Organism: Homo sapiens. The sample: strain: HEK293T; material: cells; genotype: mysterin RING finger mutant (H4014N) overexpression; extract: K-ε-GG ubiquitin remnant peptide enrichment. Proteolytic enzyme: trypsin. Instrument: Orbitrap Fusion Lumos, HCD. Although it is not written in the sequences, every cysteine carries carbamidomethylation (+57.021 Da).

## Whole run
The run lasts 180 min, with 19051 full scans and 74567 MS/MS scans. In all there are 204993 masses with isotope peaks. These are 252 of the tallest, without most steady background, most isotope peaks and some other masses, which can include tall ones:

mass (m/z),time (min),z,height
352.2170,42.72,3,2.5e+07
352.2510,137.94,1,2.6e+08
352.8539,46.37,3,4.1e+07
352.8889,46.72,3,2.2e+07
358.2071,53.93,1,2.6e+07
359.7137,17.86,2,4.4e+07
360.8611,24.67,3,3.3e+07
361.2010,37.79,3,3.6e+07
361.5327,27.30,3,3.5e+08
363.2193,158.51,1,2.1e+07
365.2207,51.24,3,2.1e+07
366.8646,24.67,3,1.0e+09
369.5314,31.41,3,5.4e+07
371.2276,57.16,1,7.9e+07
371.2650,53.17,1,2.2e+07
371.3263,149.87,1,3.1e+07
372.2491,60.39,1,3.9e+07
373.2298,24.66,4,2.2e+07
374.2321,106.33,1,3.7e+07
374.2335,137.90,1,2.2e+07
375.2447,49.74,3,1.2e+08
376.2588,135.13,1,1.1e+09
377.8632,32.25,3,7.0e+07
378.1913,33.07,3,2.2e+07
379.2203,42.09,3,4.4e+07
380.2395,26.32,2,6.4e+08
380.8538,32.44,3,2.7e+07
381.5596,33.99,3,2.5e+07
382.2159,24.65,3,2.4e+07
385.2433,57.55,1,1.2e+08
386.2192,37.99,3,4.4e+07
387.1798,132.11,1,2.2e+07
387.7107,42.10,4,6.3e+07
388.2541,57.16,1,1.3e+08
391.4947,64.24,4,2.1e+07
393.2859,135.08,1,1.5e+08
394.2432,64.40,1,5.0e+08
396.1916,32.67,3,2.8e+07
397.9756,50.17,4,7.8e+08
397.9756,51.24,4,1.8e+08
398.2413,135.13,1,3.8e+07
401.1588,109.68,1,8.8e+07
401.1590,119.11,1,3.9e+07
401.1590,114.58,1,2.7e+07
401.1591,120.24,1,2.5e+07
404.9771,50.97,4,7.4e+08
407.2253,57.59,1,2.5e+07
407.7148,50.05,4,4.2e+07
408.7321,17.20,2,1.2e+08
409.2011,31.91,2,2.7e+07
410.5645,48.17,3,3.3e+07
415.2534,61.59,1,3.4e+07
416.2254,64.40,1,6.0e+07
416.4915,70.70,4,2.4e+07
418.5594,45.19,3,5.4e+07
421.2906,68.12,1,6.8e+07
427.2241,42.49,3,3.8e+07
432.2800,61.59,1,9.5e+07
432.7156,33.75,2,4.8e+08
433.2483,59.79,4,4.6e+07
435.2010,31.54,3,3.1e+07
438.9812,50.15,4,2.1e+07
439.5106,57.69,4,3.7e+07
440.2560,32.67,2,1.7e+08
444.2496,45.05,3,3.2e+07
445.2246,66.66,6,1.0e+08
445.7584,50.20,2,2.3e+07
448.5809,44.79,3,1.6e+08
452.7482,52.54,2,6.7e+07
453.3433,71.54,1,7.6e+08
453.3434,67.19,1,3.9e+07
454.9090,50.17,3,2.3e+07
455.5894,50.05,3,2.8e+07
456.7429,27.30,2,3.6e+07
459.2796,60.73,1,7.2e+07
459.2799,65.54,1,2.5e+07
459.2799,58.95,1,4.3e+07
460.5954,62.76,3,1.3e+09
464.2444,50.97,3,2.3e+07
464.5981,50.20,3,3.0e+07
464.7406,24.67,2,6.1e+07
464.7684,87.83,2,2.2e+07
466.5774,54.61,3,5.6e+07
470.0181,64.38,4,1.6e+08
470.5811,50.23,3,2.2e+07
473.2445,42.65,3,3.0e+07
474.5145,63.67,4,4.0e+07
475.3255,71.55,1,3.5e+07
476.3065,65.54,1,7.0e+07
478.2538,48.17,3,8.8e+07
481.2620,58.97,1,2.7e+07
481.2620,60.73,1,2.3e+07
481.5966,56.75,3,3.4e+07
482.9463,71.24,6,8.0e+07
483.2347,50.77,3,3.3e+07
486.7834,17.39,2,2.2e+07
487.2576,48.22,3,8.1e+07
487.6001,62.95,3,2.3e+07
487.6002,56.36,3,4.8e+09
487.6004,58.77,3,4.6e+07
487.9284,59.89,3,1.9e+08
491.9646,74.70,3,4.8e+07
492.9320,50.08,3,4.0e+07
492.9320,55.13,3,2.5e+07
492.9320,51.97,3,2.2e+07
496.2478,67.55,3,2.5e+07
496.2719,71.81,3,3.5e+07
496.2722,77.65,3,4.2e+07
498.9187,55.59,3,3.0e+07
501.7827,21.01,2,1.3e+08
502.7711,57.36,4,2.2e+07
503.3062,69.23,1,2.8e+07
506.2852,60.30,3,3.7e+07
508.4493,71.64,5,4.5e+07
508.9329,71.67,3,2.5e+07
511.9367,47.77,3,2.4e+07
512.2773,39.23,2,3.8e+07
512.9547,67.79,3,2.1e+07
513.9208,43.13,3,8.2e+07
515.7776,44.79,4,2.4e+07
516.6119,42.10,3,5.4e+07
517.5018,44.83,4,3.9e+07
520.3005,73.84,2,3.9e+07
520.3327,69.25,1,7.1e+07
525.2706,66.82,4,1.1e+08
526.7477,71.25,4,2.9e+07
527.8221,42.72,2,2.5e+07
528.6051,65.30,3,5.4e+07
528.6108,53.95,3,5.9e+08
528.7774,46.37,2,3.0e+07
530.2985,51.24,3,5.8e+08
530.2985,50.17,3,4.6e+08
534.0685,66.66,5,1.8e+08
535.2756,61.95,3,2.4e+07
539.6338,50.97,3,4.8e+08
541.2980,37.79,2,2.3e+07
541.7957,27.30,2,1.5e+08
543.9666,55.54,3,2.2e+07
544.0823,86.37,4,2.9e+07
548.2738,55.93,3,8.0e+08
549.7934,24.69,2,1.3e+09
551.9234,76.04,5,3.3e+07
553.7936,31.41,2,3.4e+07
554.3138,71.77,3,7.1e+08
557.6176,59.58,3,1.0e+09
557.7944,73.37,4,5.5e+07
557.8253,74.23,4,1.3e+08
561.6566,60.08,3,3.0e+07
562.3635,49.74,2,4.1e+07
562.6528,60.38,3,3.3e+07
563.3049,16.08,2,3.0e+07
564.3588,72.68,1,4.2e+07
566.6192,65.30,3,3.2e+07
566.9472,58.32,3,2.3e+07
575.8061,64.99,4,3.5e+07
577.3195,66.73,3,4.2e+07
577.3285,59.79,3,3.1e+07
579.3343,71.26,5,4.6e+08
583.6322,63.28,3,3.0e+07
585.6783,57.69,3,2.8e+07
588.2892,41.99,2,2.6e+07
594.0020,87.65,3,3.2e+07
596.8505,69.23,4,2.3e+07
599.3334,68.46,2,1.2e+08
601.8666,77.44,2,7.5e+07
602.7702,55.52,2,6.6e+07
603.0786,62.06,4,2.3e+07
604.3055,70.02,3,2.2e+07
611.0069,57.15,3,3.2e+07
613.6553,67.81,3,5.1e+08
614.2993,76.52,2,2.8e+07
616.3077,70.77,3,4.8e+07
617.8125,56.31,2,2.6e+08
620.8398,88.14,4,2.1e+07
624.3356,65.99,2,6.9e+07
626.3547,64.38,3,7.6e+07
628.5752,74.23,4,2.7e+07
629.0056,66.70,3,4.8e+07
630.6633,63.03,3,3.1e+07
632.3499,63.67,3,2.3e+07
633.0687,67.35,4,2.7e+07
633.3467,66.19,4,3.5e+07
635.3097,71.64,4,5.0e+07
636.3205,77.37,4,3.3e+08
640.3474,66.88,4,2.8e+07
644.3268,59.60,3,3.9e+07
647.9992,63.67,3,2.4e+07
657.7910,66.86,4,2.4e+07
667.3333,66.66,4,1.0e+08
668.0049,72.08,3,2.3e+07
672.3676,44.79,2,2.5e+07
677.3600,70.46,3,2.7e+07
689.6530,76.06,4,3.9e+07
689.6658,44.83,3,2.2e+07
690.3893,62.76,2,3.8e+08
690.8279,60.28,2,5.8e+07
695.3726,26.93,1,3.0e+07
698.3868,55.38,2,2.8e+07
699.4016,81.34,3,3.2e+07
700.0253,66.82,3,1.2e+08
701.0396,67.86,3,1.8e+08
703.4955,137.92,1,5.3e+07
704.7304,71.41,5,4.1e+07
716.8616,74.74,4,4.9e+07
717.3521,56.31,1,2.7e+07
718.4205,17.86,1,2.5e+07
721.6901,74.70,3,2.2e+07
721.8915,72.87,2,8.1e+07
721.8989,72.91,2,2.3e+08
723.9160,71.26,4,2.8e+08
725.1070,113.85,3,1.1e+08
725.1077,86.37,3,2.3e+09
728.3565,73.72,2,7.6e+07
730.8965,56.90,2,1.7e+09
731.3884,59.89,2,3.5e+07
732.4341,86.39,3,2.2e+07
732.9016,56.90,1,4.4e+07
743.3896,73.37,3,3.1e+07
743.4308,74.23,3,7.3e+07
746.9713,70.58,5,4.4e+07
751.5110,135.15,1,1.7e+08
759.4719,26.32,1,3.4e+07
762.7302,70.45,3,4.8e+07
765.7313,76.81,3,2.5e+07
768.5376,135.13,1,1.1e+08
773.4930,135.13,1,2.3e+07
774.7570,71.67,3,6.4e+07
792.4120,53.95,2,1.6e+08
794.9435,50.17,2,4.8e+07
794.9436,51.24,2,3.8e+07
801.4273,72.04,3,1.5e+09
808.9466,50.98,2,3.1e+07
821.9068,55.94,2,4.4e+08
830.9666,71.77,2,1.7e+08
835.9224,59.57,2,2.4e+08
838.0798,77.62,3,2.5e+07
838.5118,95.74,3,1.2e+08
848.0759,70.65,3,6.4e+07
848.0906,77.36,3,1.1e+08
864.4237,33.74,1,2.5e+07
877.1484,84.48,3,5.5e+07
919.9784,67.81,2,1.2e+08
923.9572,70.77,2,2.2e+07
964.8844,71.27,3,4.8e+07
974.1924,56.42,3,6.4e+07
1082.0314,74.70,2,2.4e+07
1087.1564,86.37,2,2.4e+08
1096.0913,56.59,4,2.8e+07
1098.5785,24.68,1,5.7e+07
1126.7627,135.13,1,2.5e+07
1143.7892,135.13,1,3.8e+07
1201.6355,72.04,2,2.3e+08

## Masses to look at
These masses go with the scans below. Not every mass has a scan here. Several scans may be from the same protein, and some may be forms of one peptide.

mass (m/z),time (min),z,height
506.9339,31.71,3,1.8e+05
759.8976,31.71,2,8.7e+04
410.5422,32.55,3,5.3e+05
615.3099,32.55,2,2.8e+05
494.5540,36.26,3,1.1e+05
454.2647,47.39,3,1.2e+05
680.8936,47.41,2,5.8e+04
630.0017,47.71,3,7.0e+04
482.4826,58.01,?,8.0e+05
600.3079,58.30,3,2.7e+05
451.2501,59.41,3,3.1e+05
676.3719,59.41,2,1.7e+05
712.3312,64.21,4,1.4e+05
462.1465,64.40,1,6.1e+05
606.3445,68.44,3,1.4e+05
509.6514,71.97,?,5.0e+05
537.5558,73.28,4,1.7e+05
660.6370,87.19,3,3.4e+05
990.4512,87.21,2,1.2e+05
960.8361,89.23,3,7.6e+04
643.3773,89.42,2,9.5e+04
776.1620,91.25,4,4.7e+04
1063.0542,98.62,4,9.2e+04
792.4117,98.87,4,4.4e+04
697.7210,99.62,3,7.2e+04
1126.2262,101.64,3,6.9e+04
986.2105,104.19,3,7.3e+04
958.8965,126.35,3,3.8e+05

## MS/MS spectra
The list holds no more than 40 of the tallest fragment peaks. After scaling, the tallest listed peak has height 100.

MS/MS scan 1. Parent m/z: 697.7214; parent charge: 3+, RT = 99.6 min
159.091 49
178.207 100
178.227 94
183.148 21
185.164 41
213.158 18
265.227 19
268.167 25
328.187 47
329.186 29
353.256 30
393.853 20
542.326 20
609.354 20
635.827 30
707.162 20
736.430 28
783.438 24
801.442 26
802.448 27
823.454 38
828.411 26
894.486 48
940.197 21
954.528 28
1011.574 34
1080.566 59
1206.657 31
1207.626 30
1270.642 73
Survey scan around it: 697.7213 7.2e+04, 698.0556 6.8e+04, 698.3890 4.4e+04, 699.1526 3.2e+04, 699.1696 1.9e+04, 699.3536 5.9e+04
Fragment annotation: 159.091: immonium W | 542.326: b4 | 736.430: y6 | 783.438: b7-H2O | 801.442: b7 | 823.454: y7 | 894.486: y8 | 1011.574: b9 | 1080.566: y9
Proposed peptides:
- K(gg)SLVTASPLWASFLESLK: fairly confident
Source protein: Protein ecdysoneless homolog (ECD, O95905)

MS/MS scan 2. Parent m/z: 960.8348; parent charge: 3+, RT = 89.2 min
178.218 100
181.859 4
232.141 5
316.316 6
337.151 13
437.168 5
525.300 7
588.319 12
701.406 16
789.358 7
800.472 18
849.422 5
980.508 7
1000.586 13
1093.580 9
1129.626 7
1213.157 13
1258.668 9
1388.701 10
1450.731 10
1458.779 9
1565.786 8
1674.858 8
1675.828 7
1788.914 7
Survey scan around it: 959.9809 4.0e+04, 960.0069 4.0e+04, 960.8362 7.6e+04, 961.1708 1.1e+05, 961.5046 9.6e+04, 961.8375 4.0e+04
Fragment annotation: 232.141: y2 | 337.151: b3-H2O | 525.300: internal PTNVI | 588.319: y4 | 701.406: y5 | 800.472: y6 | 849.422: b8-H2O | 980.508: b9 | 1000.586: y8 | 1093.580: b10 | 1129.626: y9 | 1213.157: y21^2 | 1258.668: y10 | 1458.779: y12 | 1674.858: y14
Proposed peptides:
- EPQTPTNVIILSEAEEESLVLNK(gg)GR: confident
Source protein: Nuclear pore complex protein Nup88 (NUP88, Q99567)

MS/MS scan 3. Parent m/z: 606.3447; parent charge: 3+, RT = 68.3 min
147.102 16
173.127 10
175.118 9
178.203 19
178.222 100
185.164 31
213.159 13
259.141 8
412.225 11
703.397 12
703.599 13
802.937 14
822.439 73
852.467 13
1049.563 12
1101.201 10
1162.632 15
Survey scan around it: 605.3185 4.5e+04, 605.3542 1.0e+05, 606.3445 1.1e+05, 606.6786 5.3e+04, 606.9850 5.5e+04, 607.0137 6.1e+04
Fragment annotation: 175.118: y1 | 185.164: a2 | 213.159: b2 | 802.937: y12^2 | 822.439: y6 | 852.467: y13^2 | 1049.563: y8 | 1162.632: y9
Proposed peptides:
- LVAEK(gg)LNIPWNHIR: fairly confident
Source protein: L-aminoadipate-semialdehyde dehydrogenase-phosphopantetheinyl transferase (AASDHPPT, Q9NRN7)

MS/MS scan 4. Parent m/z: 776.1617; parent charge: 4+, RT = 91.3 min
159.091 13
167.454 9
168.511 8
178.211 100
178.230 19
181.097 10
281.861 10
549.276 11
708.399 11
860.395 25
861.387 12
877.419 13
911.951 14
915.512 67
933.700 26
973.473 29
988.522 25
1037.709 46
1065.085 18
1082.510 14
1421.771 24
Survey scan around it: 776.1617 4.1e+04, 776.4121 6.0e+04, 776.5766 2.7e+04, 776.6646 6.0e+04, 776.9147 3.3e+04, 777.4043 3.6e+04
Fragment annotation: 159.091: immonium W | 860.395: b7 | 915.512: y17^2 | 973.473: b8 | 1065.085: y20^2 | 1421.771: y13
Proposed peptides:
- K(gg)SGAESWLPTTPPTIPQALNIITAHSEK: tentative
Source protein: Protein ecdysoneless homolog (ECD, O95905), if the peptide is right

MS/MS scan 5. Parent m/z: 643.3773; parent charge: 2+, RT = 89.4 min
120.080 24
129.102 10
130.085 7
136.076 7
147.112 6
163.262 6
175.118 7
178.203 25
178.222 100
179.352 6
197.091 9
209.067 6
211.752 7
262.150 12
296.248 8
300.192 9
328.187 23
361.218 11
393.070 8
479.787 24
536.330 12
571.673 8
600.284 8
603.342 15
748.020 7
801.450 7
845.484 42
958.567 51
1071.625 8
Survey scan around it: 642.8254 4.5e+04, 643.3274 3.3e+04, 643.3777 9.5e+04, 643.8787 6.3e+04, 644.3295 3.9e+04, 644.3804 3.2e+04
Fragment annotation: 175.118: y1 | 197.091: b2-H2O | 262.150: y2 | 300.192: a3 | 328.187: b3 | 361.218: y3 | 479.787: y7^2 | 536.330: y8^2 | 603.342: y5 | 845.484: y6 | 958.567: y7
Proposed peptides:
- (ac)-TAIIK(gg)EIVSR: confident
Source protein: Phosphatidylinositol 3,4,5-trisphosphate 3-phosphatase and dual-specificity protein phosphatase PTEN (PTEN, P60484)

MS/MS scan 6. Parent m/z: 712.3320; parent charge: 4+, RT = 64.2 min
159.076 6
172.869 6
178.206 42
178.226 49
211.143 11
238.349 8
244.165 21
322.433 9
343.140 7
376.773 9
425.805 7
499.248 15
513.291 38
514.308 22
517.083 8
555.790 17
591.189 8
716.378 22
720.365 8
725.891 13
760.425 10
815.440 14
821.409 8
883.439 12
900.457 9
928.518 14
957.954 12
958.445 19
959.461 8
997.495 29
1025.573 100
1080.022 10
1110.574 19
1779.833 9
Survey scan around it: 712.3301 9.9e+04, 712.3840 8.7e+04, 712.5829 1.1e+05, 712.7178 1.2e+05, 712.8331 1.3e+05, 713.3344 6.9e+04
Fragment annotation: 244.165: y2 | 725.891: y11^2 | 900.457: y14^2 | 957.954: y15^2 | 1080.022: y17^2
Proposed peptides:
- LASGEDDPFDSDFSCPVK(gg)LHRDPK: tentative
Source protein: Nuclear pore complex protein Nup88 (NUP88, Q99567), if the peptide is right

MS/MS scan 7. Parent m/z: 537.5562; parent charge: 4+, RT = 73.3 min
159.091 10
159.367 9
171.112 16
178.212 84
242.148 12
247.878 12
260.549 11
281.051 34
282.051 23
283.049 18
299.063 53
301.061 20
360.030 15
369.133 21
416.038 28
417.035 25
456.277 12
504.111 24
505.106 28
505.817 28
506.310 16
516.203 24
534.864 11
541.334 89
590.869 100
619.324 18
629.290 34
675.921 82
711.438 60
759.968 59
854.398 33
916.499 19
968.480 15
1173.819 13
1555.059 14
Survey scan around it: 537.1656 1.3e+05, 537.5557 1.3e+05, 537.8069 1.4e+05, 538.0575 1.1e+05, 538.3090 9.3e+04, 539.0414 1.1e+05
Fragment annotation: 171.112: internal GI | 242.148: internal AGI | 369.133: b3 | 456.277: y6^2 | 505.817: y7^2 | 516.203: b4 | 541.334: y8^2 | 590.869: y9^2 | 629.290: b5 | 675.921: y11^2 | 711.438: y12^2 | 759.968: y13^2 | 854.398: b8
Proposed peptides:
- AHCFLPAGIVAVLK(gg)QRPR: confident
Source protein: Protein ecdysoneless homolog (ECD, O95905)

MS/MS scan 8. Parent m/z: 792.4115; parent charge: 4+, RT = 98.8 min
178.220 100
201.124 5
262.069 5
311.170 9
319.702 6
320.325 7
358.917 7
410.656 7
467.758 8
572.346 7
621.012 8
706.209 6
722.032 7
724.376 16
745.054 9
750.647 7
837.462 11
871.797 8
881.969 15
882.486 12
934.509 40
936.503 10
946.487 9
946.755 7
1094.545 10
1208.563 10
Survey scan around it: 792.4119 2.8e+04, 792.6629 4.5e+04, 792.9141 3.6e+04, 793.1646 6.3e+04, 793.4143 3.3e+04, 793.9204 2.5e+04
Fragment annotation: 311.170: internal PVN | 467.758: y8^2 | 724.376: y6 | 745.054: b18^3 | 837.462: y7 | 881.969: b14^2 | 934.509: y8 | 1094.545: y9 | 1208.563: y10
Proposed peptides:
- MPLQELCLHTK(gg)LLAPVNCPIADFLMK: tentative
Source protein: 3'-5' RNA helicase YTHDC2 (YTHDC2, Q9H6S0), if the peptide is right

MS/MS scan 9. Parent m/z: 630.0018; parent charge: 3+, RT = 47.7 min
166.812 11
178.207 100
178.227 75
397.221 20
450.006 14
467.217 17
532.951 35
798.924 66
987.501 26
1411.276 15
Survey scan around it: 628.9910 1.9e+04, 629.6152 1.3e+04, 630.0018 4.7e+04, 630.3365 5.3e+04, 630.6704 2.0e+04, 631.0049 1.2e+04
Fragment annotation: 397.221: internal PGK(gg) | 532.951: y15^3 | 798.924: y15^2 | 987.501: y9
Proposed peptides:
- YKPGK(gg)GGVPAHMFGVTK: tentative
Source protein: Protein ecdysoneless homolog (ECD, O95905), if the peptide is right

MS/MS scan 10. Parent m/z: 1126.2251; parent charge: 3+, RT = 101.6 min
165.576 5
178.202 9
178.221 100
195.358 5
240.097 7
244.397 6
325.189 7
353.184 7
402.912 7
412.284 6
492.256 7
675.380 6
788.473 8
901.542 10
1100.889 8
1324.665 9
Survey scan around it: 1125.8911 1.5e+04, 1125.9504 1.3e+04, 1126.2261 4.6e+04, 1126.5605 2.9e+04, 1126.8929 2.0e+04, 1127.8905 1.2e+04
Fragment annotation: 240.097: b2-H2O | 353.184: b3-H2O | 675.380: y6 | 788.473: y7 | 901.542: y8 | 1324.665: y22^2
Proposed peptides:
- EQLLEDSTEDLDYGFLSNYK(gg)LLNTAITR selected as M+1: tentative
Source protein: Probable helicase with zinc finger domain (HELZ, P42694), if the peptide is right

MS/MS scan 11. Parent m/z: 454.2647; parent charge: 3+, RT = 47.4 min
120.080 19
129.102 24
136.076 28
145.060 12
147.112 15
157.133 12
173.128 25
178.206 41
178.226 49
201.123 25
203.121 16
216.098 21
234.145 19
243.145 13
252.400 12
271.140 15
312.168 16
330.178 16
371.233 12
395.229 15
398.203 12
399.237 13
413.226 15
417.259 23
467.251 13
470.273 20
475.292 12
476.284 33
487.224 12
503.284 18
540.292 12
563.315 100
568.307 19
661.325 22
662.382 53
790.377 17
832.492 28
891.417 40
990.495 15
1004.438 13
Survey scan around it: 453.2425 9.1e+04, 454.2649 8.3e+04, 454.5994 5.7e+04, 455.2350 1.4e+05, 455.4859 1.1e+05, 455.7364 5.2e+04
Fragment annotation: 129.102: y1-H2O | 147.112: y1 | 173.128: a2 | 201.123: b2 | 234.145: y2 | 398.203: b4-H2O | 476.284: y3 | 563.315: y4 | 568.307: b6-H2O | 662.382: y5 | 832.492: y7
Proposed peptides:
- LSQSLGLVSK(gg)SK: confident
Source protein: 3'-5' RNA helicase YTHDC2 (YTHDC2, Q9H6S0)

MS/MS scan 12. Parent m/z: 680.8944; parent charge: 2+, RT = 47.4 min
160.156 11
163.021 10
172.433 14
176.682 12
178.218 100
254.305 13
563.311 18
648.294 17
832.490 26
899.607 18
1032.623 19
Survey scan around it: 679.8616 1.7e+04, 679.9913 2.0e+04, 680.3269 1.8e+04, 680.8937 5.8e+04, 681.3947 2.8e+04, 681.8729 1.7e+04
Fragment annotation: 563.311: y4 | 832.490: y7 | 1032.623: y9
Proposed peptides:
- LSQSLGLVSK(gg)SK: fairly confident
- LSQSLGLVSKSK(gg): doubtful
Same sequence; the site is what is uncertain.
Source protein: 3'-5' RNA helicase YTHDC2 (YTHDC2, Q9H6S0)

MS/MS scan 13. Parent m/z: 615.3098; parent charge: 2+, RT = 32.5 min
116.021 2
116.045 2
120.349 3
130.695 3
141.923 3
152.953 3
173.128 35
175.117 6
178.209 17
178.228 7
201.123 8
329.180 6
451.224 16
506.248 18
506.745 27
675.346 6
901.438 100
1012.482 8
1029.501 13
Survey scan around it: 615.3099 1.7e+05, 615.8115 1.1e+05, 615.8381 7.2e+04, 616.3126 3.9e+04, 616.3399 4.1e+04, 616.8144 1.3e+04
Fragment annotation: 173.128: a2 | 175.117: y1 | 201.123: b2 | 329.180: b3 | 451.224: y6^2 | 506.248: y7-H2O^2 | 506.745: y7-NH3^2 | 675.346: y4 | 901.438: y6 | 1012.482: y7-NH3 | 1029.501: y7
Proposed peptides:
- SIQPEEK(gg)ER: confident
Source protein: L-aminoadipate-semialdehyde dehydrogenase-phosphopantetheinyl transferase (AASDHPPT, Q9NRN7)

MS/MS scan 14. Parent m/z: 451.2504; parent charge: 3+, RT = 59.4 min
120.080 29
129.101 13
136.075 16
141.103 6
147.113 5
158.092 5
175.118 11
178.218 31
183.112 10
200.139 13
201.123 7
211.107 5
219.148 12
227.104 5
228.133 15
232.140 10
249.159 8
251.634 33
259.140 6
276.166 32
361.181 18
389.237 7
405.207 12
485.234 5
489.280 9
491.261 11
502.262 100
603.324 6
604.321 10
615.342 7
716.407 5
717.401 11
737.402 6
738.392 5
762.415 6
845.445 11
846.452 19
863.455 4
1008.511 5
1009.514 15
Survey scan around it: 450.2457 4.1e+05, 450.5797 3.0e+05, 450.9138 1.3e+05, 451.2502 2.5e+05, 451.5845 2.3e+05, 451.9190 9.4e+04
Fragment annotation: 120.080: immonium F | 158.092: y1-NH3 | 175.118: y1 | 219.148: a2 | 251.634: y4^2 | 259.140: y2-NH3 | 276.166: y2 | 405.207: y3 | 485.234: y4-NH3 | 489.280: b3 | 491.261: internal FK(gg)T | 502.262: y4 | 615.342: y5 | 737.402: b5 | 762.415: y6 | 845.445: y7-H2O | 863.455: y7
Proposed peptides:
- VFK(gg)TFLPETR: confident
Source protein: Protein ecdysoneless homolog (ECD, O95905)

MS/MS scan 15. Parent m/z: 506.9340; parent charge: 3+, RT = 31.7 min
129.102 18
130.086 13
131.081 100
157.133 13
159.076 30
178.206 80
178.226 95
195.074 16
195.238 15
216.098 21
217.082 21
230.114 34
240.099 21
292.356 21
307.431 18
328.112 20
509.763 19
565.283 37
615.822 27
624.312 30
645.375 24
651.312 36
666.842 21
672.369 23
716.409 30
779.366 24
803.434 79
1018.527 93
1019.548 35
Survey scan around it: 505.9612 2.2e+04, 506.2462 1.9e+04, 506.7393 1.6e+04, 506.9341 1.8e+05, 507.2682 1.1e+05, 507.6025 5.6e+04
Fragment annotation: 129.102: y1-H2O | 130.086: y1-NH3 | 131.081: a2 | 159.076: b2 | 216.098: internal QS | 230.114: internal TQ | 509.763: y8^2 | 565.283: y9-NH3^2 | 624.312: y10^2 | 645.375: y4 | 716.409: y5 | 803.434: y6 | 1018.527: y8
Proposed peptides:
- SALTQSQSAK(gg)QQK: confident
Source protein: BRCA2-interacting transcriptional repressor EMSY (EMSY, Q7Z589)

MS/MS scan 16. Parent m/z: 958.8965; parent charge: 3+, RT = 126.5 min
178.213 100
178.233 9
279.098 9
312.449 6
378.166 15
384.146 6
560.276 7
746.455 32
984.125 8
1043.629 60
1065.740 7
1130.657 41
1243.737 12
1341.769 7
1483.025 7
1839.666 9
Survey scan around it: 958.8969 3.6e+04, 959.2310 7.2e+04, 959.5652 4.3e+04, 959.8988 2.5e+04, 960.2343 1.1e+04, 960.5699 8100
Fragment annotation: 279.098: b2 | 378.166: b3 | 560.276: b5-H2O | 746.455: y6 | 1043.629: y9 | 1130.657: y10 | 1243.737: y11 | 1341.769: b25-H2O^2
Proposed peptides:
- DYVISLGVVKPLLSFISPSIPITFLR: tentative
Source protein: Importin subunit alpha-4 (KPNA3, O00505) (or a close relative), if the peptide is right

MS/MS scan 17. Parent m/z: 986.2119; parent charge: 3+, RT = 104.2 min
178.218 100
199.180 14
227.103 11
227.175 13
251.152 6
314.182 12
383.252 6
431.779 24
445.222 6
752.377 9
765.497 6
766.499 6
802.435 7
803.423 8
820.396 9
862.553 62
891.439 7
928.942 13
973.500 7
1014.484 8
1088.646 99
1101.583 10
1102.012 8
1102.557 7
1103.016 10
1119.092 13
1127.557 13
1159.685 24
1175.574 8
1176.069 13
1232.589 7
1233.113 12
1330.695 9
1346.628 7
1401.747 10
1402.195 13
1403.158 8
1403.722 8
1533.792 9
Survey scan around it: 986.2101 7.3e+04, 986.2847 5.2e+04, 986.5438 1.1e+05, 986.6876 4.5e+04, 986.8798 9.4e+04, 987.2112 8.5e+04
Fragment annotation: 199.180: a2 | 227.175: b2 | 383.252: y7^2 | 431.779: y8^2 | 445.222: internal MK(gg)A | 765.497: y7 | 862.553: y8 | 1088.646: y10 | 1159.685: y11
Proposed peptides:
- LLAPVNCPIADFLMK(gg)APEPPPALIVR: tentative
Source protein: 3'-5' RNA helicase YTHDC2 (YTHDC2, Q9H6S0), if the peptide is right

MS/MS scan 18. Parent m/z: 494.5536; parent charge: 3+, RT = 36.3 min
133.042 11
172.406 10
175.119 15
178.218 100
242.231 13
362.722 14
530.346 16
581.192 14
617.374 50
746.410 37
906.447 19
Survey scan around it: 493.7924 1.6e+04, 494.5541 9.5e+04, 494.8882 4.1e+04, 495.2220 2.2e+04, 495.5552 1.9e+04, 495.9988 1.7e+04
Fragment annotation: 133.042: immonium C(cam) | 175.119: y1 | 530.346: y3 | 617.374: y4 | 746.410: y5 | 906.447: y6
Proposed peptides:
- SCEQACESLK(gg)R: confident
Source protein: Probable helicase with zinc finger domain (HELZ, P42694)

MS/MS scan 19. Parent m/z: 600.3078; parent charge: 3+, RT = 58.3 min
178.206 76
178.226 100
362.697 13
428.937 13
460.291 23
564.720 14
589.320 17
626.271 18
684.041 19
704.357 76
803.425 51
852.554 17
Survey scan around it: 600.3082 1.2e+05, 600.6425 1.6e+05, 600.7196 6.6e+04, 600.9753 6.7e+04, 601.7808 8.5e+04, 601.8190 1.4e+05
Fragment annotation: 460.291: y4 | 589.320: y5 | 704.357: y6 | 803.425: y7
Proposed peptides:
- APSK(gg)PWSQVDEATIR: fairly confident
Source protein: 3'-5' RNA helicase YTHDC2 (YTHDC2, Q9H6S0)

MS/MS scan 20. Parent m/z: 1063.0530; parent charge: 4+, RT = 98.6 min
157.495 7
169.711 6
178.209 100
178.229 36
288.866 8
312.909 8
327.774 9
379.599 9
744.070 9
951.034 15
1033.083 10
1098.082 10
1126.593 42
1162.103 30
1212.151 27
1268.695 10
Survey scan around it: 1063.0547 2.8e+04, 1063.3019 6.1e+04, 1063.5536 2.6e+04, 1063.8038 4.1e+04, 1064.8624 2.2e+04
Fragment annotation: 951.034: y17^2 | 1098.082: y19^2 | 1126.593: y20^2 | 1162.103: y21^2
Proposed peptides:
- DVNTNSENWAVVK(gg)AALVAGMYPNLVHVDRENLVLTGPK selected as M+1: tentative
Source protein: 3'-5' RNA helicase YTHDC2 (YTHDC2, Q9H6S0), if the peptide is right

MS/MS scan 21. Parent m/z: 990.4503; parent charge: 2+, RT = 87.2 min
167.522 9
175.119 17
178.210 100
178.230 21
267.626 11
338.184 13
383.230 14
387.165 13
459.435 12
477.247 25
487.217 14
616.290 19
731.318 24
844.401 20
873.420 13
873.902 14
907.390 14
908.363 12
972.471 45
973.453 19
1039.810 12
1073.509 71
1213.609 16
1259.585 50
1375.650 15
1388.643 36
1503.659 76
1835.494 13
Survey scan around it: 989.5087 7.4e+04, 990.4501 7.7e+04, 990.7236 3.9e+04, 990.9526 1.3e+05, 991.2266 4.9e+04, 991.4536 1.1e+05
Fragment annotation: 175.119: y1 | 338.184: y2 | 477.247: b3 | 487.217: internal K(gg)DE | 616.290: y4 | 731.318: y5 | 844.401: y6 | 907.390: b6 | 972.471: y7 | 1073.509: y8 | 1259.585: y9 | 1388.643: y10 | 1503.659: y11
Proposed peptides:
- SFK(gg)DEWTQLDMFYR: confident
Source protein: L-aminoadipate-semialdehyde dehydrogenase-phosphopantetheinyl transferase (AASDHPPT, Q9NRN7)

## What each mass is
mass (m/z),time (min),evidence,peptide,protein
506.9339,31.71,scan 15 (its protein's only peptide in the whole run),SALTQSQSAK(gg)QQK,EMSY (rests on one peptide)
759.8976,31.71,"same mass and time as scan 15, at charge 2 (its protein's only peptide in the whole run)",SALTQSQSAK(gg)QQK,EMSY (rests on one peptide)
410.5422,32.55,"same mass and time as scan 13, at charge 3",SIQPEEK(gg)ER,AASDHPPT
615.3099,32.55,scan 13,SIQPEEK(gg)ER,AASDHPPT
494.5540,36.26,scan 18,SCEQACESLK(gg)R,HELZ
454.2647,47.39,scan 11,LSQSLGLVSK(gg)SK,YTHDC2
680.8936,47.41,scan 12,LSQSLGLVSK(gg)SK (site uncertain),YTHDC2
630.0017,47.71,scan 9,YKPGK(gg)GGVPAHMFGVTK (uncertain),"ECD, if the peptide is right"
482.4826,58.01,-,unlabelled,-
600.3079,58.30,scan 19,APSK(gg)PWSQVDEATIR,YTHDC2
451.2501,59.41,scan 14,VFK(gg)TFLPETR,ECD
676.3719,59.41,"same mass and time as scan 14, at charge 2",VFK(gg)TFLPETR,ECD
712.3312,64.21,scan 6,LASGEDDPFDSDFSCPVK(gg)LHRDPK (uncertain),"NUP88, if the peptide is right"
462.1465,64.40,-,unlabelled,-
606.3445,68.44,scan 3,LVAEK(gg)LNIPWNHIR,AASDHPPT
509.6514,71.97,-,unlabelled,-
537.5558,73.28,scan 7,AHCFLPAGIVAVLK(gg)QRPR,ECD
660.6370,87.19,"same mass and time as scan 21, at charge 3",SFK(gg)DEWTQLDMFYR,AASDHPPT
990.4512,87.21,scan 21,SFK(gg)DEWTQLDMFYR,AASDHPPT
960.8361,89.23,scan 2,EPQTPTNVIILSEAEEESLVLNK(gg)GR,NUP88
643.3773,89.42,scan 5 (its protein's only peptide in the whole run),(ac)-TAIIK(gg)EIVSR,PTEN (rests on one peptide)
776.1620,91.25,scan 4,K(gg)SGAESWLPTTPPTIPQALNIITAHSEK (uncertain),"ECD, if the peptide is right"
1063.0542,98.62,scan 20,DVNTNSENWAVVK(gg)AALVAGMYPNLVHVDRENLVLTGPK selected as M+1 (uncertain),"YTHDC2, if the peptide is right"
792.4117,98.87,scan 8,MPLQELCLHTK(gg)LLAPVNCPIADFLMK (uncertain),"YTHDC2, if the peptide is right"
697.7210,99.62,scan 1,K(gg)SLVTASPLWASFLESLK,ECD
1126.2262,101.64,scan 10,EQLLEDSTEDLDYGFLSNYK(gg)LLNTAITR selected as M+1 (uncertain),"HELZ, if the peptide is right"
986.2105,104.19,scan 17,LLAPVNCPIADFLMK(gg)APEPPPALIVR (uncertain),"YTHDC2, if the peptide is right"
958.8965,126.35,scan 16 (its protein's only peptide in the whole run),DYVISLGVVKPLLSFISPSIPITFLR (uncertain),"KPNA3 (or a close relative), if the peptide is right (rests on one peptide)"

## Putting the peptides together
- Scans 1, 7 and 14: 3 peptides of Protein ecdysoneless homolog (ECD, O95905). These scans cover residues 209-226, 248-257 and 324-341 of its 644 residues. Scans 4 and 9 may belong here too.
- Scans 3, 13 and 21: 3 peptides of L-aminoadipate-semialdehyde dehydrogenase-phosphopantetheinyl transferase (AASDHPPT, Q9NRN7). These scans cover residues 39-47, 70-83 and 162-175 of its 309 residues.
- Scans 11, 12 and 19: 2 peptides of 3'-5' RNA helicase YTHDC2 (YTHDC2, Q9H6S0). These scans cover residues 81-92 and 1140-1154 of its 1430 residues. Scans 8, 17 and 20 may belong here too.